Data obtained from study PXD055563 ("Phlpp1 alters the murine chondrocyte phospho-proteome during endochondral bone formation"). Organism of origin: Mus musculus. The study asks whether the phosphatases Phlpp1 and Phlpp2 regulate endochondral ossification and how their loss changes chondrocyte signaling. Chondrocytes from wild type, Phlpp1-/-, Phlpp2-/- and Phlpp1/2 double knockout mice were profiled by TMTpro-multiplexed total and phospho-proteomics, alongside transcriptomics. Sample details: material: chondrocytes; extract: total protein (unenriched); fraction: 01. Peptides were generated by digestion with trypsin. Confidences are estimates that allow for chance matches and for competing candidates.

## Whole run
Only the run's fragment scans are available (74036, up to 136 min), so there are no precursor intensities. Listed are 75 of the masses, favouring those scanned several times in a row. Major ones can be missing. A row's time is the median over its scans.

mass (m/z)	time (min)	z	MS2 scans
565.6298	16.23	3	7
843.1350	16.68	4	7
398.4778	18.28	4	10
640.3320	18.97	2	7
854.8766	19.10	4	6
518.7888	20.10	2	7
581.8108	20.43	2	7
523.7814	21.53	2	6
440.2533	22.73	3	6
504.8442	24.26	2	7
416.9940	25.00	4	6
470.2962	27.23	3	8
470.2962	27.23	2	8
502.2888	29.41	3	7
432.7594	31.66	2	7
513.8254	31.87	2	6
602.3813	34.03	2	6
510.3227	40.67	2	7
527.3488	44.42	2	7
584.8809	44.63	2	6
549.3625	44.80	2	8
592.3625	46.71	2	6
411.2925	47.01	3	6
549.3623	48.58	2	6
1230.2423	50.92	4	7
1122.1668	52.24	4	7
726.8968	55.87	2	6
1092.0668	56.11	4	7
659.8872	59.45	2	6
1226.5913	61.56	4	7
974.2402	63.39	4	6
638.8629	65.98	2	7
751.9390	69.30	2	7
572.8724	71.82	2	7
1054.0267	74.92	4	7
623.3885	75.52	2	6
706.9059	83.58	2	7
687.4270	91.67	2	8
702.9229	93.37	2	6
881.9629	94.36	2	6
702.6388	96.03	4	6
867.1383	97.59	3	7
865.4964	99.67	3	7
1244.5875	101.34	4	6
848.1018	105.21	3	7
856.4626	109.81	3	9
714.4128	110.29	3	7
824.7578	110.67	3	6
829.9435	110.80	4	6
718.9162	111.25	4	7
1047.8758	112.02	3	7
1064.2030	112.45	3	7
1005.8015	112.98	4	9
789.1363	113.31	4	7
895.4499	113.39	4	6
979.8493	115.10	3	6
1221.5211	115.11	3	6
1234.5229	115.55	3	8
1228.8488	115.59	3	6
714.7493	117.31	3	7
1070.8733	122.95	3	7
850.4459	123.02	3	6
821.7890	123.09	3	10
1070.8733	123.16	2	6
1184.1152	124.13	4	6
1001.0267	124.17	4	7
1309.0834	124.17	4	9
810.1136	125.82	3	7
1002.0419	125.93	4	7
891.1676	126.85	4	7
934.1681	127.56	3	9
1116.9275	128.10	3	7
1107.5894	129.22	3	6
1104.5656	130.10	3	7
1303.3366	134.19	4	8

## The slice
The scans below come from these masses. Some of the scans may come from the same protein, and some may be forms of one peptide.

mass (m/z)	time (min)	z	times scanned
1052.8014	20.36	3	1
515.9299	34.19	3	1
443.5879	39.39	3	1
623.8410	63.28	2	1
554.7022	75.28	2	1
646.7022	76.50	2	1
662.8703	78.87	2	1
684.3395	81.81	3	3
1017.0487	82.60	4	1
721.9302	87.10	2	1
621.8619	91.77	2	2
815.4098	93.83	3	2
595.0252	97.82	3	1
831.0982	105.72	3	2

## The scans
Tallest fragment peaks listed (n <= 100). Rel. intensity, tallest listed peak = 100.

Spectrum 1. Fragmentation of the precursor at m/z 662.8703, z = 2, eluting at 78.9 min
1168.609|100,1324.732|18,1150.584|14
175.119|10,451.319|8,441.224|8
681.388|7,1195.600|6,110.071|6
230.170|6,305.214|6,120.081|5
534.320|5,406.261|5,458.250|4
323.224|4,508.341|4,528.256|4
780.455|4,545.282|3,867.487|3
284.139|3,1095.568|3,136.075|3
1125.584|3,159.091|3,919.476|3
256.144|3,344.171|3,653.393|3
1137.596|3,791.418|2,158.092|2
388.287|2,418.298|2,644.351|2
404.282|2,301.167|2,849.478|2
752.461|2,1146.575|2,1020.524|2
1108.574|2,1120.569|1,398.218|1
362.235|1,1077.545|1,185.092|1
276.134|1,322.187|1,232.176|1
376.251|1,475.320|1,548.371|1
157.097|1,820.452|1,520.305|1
Fragment matches: y1 +R 175.119, y3 +PW 458.250, y4 +S 545.282, y5 +V 644.351, y6 +F 791.418, y7 +Q 919.476, b1 +(tmtpro)-T 406.261, b2 +Q 534.320, b3 +F 681.388, b4 +V 780.455, b5 +S 867.487, y1-NH3 158.092, y2-NH3 344.171, y3-NH3 441.224, y4-NH3 528.256, b5-H2O 849.478, a3 653.393, a4 752.461, p 1324.732, immonium F 120.081, immonium W 159.091, tag ion 305.214
Peptide call: (tmtpro)-TQFVSPWR 0.99

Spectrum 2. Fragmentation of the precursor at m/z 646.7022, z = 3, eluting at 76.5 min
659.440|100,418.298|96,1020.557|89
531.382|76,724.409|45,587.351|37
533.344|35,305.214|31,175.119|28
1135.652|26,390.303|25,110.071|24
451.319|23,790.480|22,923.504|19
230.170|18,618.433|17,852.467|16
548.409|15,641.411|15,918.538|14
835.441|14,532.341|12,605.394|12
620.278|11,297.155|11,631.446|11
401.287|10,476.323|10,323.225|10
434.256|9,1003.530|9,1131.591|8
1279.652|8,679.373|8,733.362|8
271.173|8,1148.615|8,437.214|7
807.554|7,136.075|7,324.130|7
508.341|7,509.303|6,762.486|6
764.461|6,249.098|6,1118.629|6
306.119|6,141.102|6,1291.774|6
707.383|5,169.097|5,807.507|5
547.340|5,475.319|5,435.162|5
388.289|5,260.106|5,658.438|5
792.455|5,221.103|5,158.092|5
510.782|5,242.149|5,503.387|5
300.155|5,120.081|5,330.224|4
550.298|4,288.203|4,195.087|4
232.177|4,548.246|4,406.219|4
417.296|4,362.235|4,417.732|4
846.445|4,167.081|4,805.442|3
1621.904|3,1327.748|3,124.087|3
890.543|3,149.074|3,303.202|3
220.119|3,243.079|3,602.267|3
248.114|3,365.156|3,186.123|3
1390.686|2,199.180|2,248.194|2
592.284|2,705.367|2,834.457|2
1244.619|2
Fragment matches: y1 +R 175.119, y2 +I 288.203, y3 +I 401.287, y5 +GE 587.351, y6 +H 724.409, y7 +Q 852.467, y8 +A 923.504, y9 +P 1020.557, y9^2 510.782, y10 +Q 1148.615, y11 +M 1279.652, b1 +(tmtpro)-L 418.298, b2 +L 531.382, b3 +Q 659.440, b4 +M 790.480, b5 +Q 918.538, y1-NH3 158.092, y2-NH3 271.173, y6-NH3 707.383, y7-H2O 834.457, y7-NH3 835.441, y7-H2O^2 417.732, y9-NH3 1003.530, y10-NH3 1131.591, y12-NH3 1390.686, a1 390.303, a2 503.387, a3 631.446, a4 762.486, a5 890.543, int PA-CO 141.102, int PA 169.097, int HG 195.087, int LQ 242.149, int QM 260.106, int QPA 297.155, int GEI 300.155, int HGE-H2O 306.119, int HGE 324.130, int HGEI 437.214, int PAQHGE 620.278, immonium H 110.071, tag ion 305.214
Peptide call: (tmtpro)-LLQMQPAQHGEIIR 0.99

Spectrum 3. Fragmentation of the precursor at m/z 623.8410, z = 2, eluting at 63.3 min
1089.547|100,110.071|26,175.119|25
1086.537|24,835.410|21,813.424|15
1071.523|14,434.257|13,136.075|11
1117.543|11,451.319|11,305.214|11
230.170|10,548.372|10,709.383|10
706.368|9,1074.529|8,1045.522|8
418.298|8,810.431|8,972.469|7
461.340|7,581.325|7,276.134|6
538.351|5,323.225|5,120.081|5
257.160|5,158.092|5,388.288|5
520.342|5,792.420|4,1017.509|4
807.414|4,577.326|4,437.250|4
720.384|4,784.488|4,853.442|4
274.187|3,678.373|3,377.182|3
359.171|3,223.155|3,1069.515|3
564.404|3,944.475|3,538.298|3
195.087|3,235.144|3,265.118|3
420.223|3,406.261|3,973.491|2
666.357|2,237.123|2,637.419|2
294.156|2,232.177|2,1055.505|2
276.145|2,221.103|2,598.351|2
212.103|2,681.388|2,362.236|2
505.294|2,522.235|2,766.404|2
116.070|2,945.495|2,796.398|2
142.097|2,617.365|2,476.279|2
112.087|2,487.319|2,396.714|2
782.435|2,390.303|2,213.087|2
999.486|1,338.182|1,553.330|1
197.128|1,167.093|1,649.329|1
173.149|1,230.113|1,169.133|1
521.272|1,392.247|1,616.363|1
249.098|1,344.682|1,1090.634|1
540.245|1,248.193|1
Fragment matches: y1 +R 175.119, y2 +V 274.187, y3 +Y 437.250, y4 +T 538.298, y5 +Q 666.357, y6 +F 813.424, b1 +(tmtpro)-E 434.257, b2 +F 581.325, b3 +Q 709.383, b4 +T 810.431, b5 +Y 973.491, y1-NH3 158.092, y2-NH3 257.160, y3-NH3 420.223, y4-NH3 521.272, y5-NH3 649.329, y6-NH3 796.398, b4-H2O 792.420, a1 406.261, a2 553.330, a3 681.388, a4 782.435, a5 945.495, int FQT-H2O 359.171, int FQT 377.182, int FQTY 540.245, immonium R-NH3 112.087, immonium F 120.081, immonium Y 136.075, tag ion 305.214
Peptide call: (tmtpro)-EFQTYVR 0.99

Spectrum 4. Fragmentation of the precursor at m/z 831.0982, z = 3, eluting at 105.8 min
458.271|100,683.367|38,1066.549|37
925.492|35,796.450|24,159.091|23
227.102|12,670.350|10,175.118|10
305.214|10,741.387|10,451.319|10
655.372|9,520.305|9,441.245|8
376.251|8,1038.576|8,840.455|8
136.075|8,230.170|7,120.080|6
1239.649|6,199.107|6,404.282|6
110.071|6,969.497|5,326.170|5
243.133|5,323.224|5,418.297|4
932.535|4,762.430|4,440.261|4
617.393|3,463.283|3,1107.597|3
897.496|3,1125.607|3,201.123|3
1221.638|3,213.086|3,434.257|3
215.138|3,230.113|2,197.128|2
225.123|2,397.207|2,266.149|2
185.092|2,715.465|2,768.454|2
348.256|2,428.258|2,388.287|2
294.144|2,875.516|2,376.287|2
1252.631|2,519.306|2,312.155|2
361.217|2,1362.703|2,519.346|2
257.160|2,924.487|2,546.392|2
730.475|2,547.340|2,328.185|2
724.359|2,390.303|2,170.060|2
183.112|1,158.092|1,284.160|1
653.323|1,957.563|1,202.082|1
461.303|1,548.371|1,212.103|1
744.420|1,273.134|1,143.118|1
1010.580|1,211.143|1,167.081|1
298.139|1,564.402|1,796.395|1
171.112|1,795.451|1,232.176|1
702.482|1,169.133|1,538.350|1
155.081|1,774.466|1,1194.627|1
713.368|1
Fragment matches: y1 +R 175.118, y3 +SV 361.217, y4 +P 458.271, y6 +PD 670.350, y7 +A 741.387, y8 +V 840.455, y9 +E 969.497, y10 +P 1066.549, y11 +W 1252.631, b1 +(tmtpro)-A 376.251, b2 +S 463.283, b3 +G 520.305, b4 +Y 683.367, b5 +L 796.450, b6 +E 925.492, b7 +L 1038.576, b8 +S 1125.607, b9 +N 1239.649, y1-NH3 158.092, y2-NH3 257.160, y4-H2O 440.261, y4-NH3 441.245, y6-NH3 653.323, y7-NH3 724.359, b8-H2O 1107.597, b9-H2O 1221.638, a1 348.256, a4 655.372, a5 768.454, a6 897.496, a7 1010.580, int VA-CO 143.118, int PS-H2O 167.081, int VA 171.112, int LS-H2O 183.112, int PS 185.092, int PE-CO 199.107, int LS 201.123, int SN 202.082, int PD 213.086, int LE-CO 215.138, int LE-H2O 225.123, int PE 227.102, int LE 243.133, int PSV-H2O 266.149, int PSV 284.160, int PEV 326.170, int PEVA 397.207, immonium Y 136.075, immonium W 159.091, tag ion 305.214
Peptide call: (tmtpro)-ASGYLELSNWPEVAPDPSVR 0.99

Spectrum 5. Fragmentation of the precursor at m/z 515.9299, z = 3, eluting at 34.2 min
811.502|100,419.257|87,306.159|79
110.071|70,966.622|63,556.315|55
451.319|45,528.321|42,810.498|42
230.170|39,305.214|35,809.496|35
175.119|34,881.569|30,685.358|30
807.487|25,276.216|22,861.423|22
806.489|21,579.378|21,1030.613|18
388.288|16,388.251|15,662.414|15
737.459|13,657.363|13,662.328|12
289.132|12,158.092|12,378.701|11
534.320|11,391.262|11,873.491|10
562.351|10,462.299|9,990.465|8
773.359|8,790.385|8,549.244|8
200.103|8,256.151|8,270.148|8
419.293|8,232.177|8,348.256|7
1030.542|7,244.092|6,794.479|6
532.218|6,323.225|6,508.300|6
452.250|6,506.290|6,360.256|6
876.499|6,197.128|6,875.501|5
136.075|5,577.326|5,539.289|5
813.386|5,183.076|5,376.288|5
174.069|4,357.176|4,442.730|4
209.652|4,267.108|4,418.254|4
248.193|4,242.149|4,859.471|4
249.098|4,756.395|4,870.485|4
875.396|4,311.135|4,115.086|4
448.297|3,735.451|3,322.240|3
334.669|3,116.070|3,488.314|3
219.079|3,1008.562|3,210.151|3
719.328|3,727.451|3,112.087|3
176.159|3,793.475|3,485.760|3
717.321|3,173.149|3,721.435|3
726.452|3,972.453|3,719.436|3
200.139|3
Fragment matches: y1 +R 175.119, y2 +M 306.159, y4 +QD 549.244, y5 +I 662.328, y6 +Q 790.385, y7 +A 861.423, y8 +E 990.465, b1 +(tmtpro)-N 419.257, b2 +H 556.315, b3 +E 685.358, b4 +A 756.395, b4^2 378.701, b5^2 +Q 442.730, y1-NH3 158.092, y2-NH3 289.132, y4-NH3 532.218, y6-NH3 773.359, y8-H2O 972.453, b2-NH3 539.289, b2-NH3^2 270.148, b3-NH3^2 334.669, a1 391.262, a2 528.321, a3 657.363, int IQD 357.176, immonium H 110.071, immonium R-NH3 112.087, tag ion 305.214
Peptide call: (tmtpro)-NHEAQIQDMR 0.99

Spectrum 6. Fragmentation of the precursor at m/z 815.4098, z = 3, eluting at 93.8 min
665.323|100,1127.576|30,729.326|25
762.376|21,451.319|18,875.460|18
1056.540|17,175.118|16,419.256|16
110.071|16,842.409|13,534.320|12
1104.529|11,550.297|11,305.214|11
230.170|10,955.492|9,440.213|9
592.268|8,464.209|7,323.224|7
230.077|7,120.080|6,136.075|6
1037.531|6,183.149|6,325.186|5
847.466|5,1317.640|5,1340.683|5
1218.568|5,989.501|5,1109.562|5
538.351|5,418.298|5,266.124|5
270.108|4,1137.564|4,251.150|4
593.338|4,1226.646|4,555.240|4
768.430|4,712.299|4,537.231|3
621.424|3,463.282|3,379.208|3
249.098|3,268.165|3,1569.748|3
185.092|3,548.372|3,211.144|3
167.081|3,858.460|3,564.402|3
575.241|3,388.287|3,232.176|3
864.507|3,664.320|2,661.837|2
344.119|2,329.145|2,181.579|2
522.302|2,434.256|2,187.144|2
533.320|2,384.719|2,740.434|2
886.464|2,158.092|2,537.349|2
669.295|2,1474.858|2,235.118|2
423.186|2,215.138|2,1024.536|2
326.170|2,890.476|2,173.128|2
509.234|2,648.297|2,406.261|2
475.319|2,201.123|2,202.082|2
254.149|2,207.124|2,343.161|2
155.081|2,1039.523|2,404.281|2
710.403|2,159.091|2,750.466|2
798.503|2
Fragment matches: y1 +R 175.118, y4 +SSD 464.209, y5 +Q 592.268, y6 +H 729.326, y7 +L 842.409, y8 +L 955.492, y9 +T 1056.540, y10 +A 1127.576, y11 +V 1226.646, y12 +N 1340.683, y14 +ND 1569.748, b1 +(tmtpro)-N 419.256, b2 +M 550.297, b3 +D 665.323, b4 +P 762.376, b5 +L 875.460, b6 +N 989.501, b7 +D 1104.529, b8 +N 1218.568, b9 +V 1317.640, y1-NH3 158.092, y5-NH3 575.241, y6-NH3 712.299, y9-NH3 1039.523, y10-H2O 1109.562, y12-H2O^2 661.837, b3-NH3 648.297, a2 522.302, a5 847.466, int PL-CO 183.149, int TL-CO 187.144, int ND-CO 202.082, int PL 211.144, int TL 215.138, int ND 230.077, int LH 251.150, int HQ 266.124, int PLN 325.186, int DPL 326.170, int DNV 329.145, int LND 343.161, int NDN 344.119, int LHQ 379.208, int DPLN 440.213, immonium H 110.071, tag ion 305.214
Peptide call: (tmtpro)-NMDPLNDNVATLLHQSSDR 0.99
Likely interfering peptide: (tmtpro)-SAAPHPGDIGDFINEGLK(tmtpro) [z=3] - y1 451.319, b2 463.282, b3 534.320, y2 564.402, y3 621.424, y4 750.466, b5 768.430, y5 864.507, b8 1037.531

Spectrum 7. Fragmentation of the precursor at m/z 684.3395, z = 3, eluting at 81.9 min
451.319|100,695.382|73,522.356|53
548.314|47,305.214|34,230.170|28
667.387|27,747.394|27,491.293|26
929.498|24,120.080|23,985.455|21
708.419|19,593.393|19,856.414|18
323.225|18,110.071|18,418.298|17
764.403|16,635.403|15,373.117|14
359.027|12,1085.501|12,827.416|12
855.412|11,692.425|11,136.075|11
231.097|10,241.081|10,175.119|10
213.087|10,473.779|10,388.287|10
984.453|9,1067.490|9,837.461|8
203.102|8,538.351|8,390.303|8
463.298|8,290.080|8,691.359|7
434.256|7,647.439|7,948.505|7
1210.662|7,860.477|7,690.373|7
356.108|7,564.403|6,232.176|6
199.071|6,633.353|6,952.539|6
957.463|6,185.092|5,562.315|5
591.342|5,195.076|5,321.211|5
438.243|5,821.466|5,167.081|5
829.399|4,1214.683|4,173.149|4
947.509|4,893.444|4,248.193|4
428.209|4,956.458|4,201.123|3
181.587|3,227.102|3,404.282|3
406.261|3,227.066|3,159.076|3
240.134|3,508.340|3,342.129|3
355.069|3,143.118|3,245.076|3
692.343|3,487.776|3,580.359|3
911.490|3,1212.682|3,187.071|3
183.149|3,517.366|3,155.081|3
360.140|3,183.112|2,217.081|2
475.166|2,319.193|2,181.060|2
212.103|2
Fragment matches: y1 +K(tmtpro) 451.319, y2 +A 522.356, y3 +A 593.393, y4 +D 708.419, y5 +E 837.461, b1 +(tmtpro)-W 491.293, b2 +G 548.314, b3 +F 695.382, b4 +C(cam) 855.412, b5 +E 984.453, b6 +T 1085.501, b6-H2O 1067.490, a1 463.298, a3 667.387, a4 827.416, a5 956.458, int DA-CO 159.076, int DA 187.071, int ET-CO 203.102, int ET-H2O 213.087, int ED-CO 217.081, int ED-H2O 227.066, int ET 231.097, int ED 245.076, int C(cam)E 290.080, int ETE-H2O 342.129, int ETE 360.140, int TEED 475.166, immonium F 120.080, tag ion 305.214
Peptide call: (tmtpro)-WGFC(cam)ETEEDAAK(tmtpro) 0.99

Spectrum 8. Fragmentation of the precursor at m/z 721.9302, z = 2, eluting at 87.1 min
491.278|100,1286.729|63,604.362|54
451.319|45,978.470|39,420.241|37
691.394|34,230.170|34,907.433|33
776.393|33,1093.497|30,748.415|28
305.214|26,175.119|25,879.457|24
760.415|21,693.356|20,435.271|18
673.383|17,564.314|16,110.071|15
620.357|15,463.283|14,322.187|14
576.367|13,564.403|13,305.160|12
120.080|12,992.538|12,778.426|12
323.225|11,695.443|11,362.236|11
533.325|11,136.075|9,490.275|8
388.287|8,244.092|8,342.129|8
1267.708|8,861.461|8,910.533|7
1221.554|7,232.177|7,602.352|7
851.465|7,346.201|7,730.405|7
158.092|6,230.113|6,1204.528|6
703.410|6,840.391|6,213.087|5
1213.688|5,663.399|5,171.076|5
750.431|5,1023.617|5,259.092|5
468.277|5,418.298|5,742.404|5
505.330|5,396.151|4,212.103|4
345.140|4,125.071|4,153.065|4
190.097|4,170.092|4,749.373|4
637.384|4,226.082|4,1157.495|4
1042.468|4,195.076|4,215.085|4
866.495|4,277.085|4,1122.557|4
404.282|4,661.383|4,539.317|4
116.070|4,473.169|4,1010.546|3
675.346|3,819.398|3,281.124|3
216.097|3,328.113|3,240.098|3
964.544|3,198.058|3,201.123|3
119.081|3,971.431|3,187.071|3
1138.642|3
Fragment matches: y1 +K(tmtpro) 451.319, y2 +L 564.403, y3 +M 695.443, y5 +SQ 910.533, y6 +L 1023.617, b1 +(tmtpro)-D 420.241, b2 +L 533.325, b3 +S 620.357, b4 +Q 748.415, b5 +M 879.457, b6 +L 992.538, b3-H2O 602.352, b4-H2O 730.405, a2 505.330, a5 851.465, a6 964.544, tag ion 305.214
Peptide call: (tmtpro)-DLSQMLK(tmtpro) 0.90; alternatively (tmtpro)-DLSQMIK(tmtpro) 0.05
Mass alone cannot separate the I and L versions.
Likely interfering peptide: (tmtpro)-GEISSTQDAMM(ox)EEIFR [z=3] - y1 175.119, y2 322.187, y3 435.271, b2 491.278, y4 564.314, b3 604.362, b4 691.394, y5 693.356, b5 778.426, y6 840.391, y7 971.431, y8 1042.468, b8 1122.557, y9 1157.495

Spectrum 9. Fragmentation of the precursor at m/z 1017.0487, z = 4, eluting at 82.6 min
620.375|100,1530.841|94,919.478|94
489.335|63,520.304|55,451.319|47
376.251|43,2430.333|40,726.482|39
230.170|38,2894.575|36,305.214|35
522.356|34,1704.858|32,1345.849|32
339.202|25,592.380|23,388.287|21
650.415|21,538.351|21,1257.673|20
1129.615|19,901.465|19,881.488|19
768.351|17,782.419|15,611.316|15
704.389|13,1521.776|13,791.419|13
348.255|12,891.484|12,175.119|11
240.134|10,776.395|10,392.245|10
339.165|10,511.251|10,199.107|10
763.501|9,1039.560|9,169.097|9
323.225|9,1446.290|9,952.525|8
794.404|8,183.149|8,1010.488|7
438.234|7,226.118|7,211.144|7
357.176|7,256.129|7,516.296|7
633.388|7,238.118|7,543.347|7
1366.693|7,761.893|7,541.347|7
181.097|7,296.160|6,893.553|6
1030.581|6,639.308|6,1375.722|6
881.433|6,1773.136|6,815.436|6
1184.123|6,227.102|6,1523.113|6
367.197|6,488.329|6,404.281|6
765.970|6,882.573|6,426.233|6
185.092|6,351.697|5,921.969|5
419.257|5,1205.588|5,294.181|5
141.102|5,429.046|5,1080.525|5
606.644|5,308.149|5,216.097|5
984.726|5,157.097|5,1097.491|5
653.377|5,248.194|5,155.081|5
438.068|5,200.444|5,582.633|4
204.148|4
Fragment matches: y1 +K(tmtpro) 451.319, y2 +A 522.356, y3 +Q 650.415, y4 +L 763.501, y11 1530.841, b1 +(tmtpro)-S 392.245, b2 +Q 520.304, b4 +PS 704.389, b5 +S 791.419, b6 +Q 919.478, b8 +PL 1129.615, b9 +Q 1257.673, y3-NH3 633.388, b6-H2O 901.465, a6 891.484, int PSA-H2O 238.118, int PAA 240.134, int PSA 256.129, int PTP 296.160, int QPL 339.202, int PSAT 357.176, int PTPA 367.197, int SQPL 426.233, int PTPAA 438.234, int PPTSQ 511.251, int PLQSGQ 611.316, int PPTSQQ 639.308, tag ion 305.214
Peptide call: (tmtpro)-SQPSSQPLQSGQVLPSATPTPAAPPTSQQELQAK(tmtpro) 0.90

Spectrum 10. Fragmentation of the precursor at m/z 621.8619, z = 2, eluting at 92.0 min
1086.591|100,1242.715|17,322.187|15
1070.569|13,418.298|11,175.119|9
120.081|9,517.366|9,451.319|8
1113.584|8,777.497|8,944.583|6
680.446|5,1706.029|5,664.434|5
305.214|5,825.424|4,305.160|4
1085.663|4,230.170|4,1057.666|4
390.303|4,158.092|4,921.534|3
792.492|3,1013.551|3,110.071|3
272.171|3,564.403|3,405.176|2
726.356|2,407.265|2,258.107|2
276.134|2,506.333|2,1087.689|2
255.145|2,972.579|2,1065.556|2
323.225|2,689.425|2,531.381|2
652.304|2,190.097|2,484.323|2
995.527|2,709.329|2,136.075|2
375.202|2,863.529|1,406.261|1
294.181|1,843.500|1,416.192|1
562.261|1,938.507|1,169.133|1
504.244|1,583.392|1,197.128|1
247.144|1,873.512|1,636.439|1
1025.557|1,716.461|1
Fragment matches: y1 +R 175.119, y2 +F 322.187, y5 +FQE 726.356, y6 +V 825.424, b1 +(tmtpro)-I 418.298, b2 +V 517.366, b3 +F 664.434, b4 +Q 792.492, b5 +E 921.534, y1-NH3 158.092, y2-NH3 305.160, y4-NH3 562.261, y5-NH3 709.329, a1 390.303, a3 636.439, p 1242.715, int VFQ 375.202, int FQE 405.176, int VFQE 504.244, immonium F 120.081, tag ion 305.214
Peptide call: (tmtpro)-IVFQEFR 0.99

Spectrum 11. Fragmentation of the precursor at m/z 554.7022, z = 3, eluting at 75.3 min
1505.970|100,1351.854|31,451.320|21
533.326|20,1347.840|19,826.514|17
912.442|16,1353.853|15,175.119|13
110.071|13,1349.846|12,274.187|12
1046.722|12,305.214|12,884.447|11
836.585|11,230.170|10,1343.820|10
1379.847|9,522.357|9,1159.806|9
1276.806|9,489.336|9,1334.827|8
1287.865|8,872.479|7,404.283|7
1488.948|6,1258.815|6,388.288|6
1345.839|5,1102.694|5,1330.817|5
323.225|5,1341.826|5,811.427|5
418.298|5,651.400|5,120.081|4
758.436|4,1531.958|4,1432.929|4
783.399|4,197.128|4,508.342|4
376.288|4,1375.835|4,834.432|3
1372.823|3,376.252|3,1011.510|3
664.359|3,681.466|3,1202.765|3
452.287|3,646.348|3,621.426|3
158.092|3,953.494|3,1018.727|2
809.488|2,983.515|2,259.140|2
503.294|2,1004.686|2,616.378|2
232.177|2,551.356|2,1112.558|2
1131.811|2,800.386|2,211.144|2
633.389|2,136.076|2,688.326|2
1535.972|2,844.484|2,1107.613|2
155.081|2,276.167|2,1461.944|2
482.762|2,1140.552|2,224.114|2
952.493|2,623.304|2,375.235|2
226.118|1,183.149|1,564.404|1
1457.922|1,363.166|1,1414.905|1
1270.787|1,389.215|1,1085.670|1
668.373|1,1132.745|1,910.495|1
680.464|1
Fragment matches: y1 +R 175.119, y2 +T 276.167, y3 +V 375.235, y4 +Q 503.294, y5 +L 616.378, y7 +PL 826.514, y8 +K(tmtpro) 1258.815, b1 +(tmtpro)-V 404.283, b2 +K(tmtpro) 836.585, b4 +PL 1046.722, b5 +L 1159.806, b6 +Q 1287.865, y1-NH3 158.092, y2-NH3 259.140, y7-NH3 809.488, a1 376.288, a4 1018.727, a5 1131.811, tag ion 305.214
Peptide call: (tmtpro)-VK(tmtpro)PLLQVTR 0.99

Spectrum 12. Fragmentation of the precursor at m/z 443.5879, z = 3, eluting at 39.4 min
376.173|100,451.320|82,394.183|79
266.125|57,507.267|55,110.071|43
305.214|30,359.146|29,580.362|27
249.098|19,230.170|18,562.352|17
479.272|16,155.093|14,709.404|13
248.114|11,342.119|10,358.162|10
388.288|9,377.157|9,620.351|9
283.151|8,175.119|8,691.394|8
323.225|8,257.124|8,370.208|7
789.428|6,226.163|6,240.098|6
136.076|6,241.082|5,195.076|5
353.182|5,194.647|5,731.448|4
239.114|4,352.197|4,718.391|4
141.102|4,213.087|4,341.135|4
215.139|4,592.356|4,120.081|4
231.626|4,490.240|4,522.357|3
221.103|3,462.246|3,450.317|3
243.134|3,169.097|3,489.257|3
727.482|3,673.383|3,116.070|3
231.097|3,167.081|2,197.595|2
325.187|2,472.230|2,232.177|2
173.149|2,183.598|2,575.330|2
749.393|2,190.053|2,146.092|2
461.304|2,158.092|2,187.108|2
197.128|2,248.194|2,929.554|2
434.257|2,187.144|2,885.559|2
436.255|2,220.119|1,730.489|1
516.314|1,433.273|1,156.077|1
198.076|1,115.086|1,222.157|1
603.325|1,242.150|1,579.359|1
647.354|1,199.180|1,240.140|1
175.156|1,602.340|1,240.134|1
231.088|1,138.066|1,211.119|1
Fragment matches: y1 +K(tmtpro) 451.320, y1^2 226.163, y2 +E 580.362, y3 +E 709.404, b2 +HQ 266.125, b3 +Q 394.183, b3^2 197.595, b4 +L 507.267, b5 +L 620.351, b6 +E 749.393, y2-H2O 562.352, y3-H2O 691.394, b2-H2O 248.114, b2-NH3 249.098, b3-H2O 376.173, b3-NH3 377.157, b4-H2O 489.257, b4-NH3 490.240, b5-H2O 602.340, b5-NH3 603.325, a4 479.272, a5 592.356, int LE-CO 215.139, int QL 242.150, int LE 243.134, int QQ 257.124, int QQL 370.208, immonium H 110.071, tag ion 305.214
Peptide call: HQQLLEEK(tmtpro) 0.99

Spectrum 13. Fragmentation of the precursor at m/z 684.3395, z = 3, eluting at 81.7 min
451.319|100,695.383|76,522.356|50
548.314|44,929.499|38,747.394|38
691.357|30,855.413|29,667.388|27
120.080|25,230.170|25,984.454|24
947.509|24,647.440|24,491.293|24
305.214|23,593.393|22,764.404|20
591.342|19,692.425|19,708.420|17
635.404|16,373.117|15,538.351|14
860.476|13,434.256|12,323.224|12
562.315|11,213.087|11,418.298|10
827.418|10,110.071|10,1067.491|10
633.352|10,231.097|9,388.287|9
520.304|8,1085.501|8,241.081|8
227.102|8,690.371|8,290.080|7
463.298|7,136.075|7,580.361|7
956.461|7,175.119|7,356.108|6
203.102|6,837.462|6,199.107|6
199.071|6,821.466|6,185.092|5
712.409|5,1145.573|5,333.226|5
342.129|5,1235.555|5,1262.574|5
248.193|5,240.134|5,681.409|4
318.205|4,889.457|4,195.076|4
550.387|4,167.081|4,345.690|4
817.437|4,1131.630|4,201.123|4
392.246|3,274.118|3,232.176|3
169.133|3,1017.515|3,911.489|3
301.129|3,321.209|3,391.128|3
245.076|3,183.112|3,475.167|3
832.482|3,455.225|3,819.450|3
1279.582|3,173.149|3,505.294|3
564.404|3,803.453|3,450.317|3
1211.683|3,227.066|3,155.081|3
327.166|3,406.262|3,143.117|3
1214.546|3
The same precursor as scan 7 and at about the same time. Recurring here: that scan's b4, b5, b6, y1, y2, y3, y4 and y5.
Fragment matches: y1 +K(tmtpro) 451.319, y2 +A 522.356, y3 +A 593.393, y4 +D 708.420, y5 +E 837.462, b1 +(tmtpro)-W 491.293, b2 +G 548.314, b3 +F 695.383, b4 +C(cam) 855.413, b5 +E 984.454, b6 +T 1085.501, b7 +E 1214.546, y5-H2O 819.450, b6-H2O 1067.491, a1 463.298, a3 667.388, a4 827.418, a5 956.461, int ET-CO 203.102, int ET-H2O 213.087, int ED-H2O 227.066, int ET 231.097, int ED 245.076, int C(cam)E 290.080, int C(cam)ET-H2O 373.117, int C(cam)ET 391.128, int TEED 475.167, immonium F 120.080, tag ion 305.214
Peptide call: (tmtpro)-WGFC(cam)ETEEDAAK(tmtpro) 0.99

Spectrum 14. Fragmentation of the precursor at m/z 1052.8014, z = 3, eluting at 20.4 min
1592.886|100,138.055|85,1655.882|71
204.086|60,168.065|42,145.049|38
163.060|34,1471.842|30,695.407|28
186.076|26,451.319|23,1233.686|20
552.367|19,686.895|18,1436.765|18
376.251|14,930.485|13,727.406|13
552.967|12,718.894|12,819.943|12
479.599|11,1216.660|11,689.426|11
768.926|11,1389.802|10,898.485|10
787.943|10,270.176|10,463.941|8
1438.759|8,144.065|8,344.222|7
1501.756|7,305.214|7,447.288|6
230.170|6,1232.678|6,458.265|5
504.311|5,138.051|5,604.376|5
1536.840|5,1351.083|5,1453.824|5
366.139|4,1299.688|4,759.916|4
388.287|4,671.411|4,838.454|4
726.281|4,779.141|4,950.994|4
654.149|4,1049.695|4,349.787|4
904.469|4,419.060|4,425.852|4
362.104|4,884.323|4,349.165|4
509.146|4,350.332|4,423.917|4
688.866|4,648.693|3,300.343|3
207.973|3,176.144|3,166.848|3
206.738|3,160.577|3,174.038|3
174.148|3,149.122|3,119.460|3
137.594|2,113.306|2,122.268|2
Fragment matches: y1 +K(tmtpro) 451.319, y2 +T 552.367, y3 +H 689.426, b1 +(tmtpro)-A 376.251, b2 +A 447.288, b3 +G 504.311, y3-H2O 671.411, b6-CH4SO 838.454, oxonium HexNAc fragment 138.055, oxonium HexNAc fragment 144.065, oxonium HexNAc-2H2O 168.065, oxonium HexNAc-H2O 186.076, oxonium HexNAc 204.086, oxonium HexHexNAc 366.139, Y1^3 552.967, Y0^2 727.406, Y2^2 930.485, tag ion 305.214
Peptide call: (tmtpro)-AAGM(ox)N(HexNAc2Hex8)HTK(tmtpro) 0.90

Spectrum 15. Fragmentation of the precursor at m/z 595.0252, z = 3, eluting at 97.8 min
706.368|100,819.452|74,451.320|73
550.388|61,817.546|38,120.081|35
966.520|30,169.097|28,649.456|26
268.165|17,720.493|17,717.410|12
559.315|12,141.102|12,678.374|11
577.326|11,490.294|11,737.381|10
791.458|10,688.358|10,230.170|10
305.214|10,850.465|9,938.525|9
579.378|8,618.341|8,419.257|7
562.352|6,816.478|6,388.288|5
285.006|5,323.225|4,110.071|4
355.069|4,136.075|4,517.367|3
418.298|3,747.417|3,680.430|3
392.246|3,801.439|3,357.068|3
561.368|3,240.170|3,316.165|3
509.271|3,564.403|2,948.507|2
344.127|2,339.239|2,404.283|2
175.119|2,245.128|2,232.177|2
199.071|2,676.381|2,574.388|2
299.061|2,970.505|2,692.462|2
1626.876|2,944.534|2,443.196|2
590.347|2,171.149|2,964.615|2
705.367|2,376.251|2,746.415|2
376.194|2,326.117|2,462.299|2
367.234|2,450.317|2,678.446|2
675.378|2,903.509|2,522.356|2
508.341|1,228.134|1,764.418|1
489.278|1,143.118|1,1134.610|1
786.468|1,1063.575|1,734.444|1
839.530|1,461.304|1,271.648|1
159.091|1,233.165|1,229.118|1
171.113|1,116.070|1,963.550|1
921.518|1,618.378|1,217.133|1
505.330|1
Fragment matches: y1 +K(tmtpro) 451.320, y2 +V 550.388, y3 +V 649.456, y4 +A 720.493, y5 +P 817.546, y6 +F 964.615, b1 +(tmtpro)-N 419.257, b2 +A 490.294, b3 +S 577.326, b4 +E 706.368, b5 +L 819.452, b6 +F 966.520, b7 +P 1063.575, b8 +A 1134.610, b3-H2O 559.315, b4-H2O 688.358, b5-H2O 801.439, b6-H2O 948.507, a2 462.299, a4 678.374, a5 791.458, a6 938.525, int PA-CO 141.102, int AV-CO 143.118, int PA 169.097, int AV 171.113, int FP-CO 217.133, int FP 245.128, int PAV 268.165, int FPA 316.165, int PAVV 367.234, immonium F 120.081, tag ion 305.214
Peptide call: (tmtpro)-NASELFPAVVK(tmtpro) 0.99

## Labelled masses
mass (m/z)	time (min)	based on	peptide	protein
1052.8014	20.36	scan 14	(tmtpro)-AAGM(ox)N(HexNAc2Hex8)HTK(tmtpro)	Sel1l
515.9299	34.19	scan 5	(tmtpro)-NHEAQIQDMR	Myh10
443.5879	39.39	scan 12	HQQLLEEK(tmtpro)	Myh10
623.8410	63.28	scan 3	(tmtpro)-EFQTYVR	Ap3b1
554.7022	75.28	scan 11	(tmtpro)-VK(tmtpro)PLLQVTR	Myh10 (or a close relative)
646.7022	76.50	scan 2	(tmtpro)-LLQMQPAQHGEIIR	Ap3b1
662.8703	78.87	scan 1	(tmtpro)-TQFVSPWR	Ap3b1
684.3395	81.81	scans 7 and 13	(tmtpro)-WGFC(cam)ETEEDAAK(tmtpro)	Sel1l
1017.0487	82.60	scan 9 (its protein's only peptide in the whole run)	(tmtpro)-SQPSSQPLQSGQVLPSATPTPAAPPTSQQELQAK(tmtpro)	Ncoa5 (rests on one peptide)
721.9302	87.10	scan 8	(tmtpro)-DLSQMLK(tmtpro)	Stxbp1 (or a close relative)
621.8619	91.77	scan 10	(tmtpro)-IVFQEFR	Myh10 (or a close relative)
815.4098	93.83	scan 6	(tmtpro)-NMDPLNDNVATLLHQSSDR	Myh10
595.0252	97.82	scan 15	(tmtpro)-NASELFPAVVK(tmtpro)	Ap3b1
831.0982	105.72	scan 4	(tmtpro)-ASGYLELSNWPEVAPDPSVR	Ap3b1

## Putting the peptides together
- Scans 1, 2, 3, 4 and 15: 5 peptides of AP-3 complex subunit beta-1 (Ap3b1, Q9Z1T1). These scans cover residues 75-85, 254-261, 409-415, 469-482 and 631-650 of its 1105 residues.
- Scans 5, 6, 10, 11 and 12: 5 peptides of Myosin-10 (Myh10, Q61879). These scans cover residues 595-613, 719-725, 841-849, 882-889 and 1189-1198 of its 1976 residues. 2 of the peptides could also come from a close relative.
- Scans 7, 13 and 14: 2 peptides of Protein sel-1 homolog 1 (Sel1l, Q9Z2G6). These scans cover residues 161-172 and 209-216 of its 790 residues.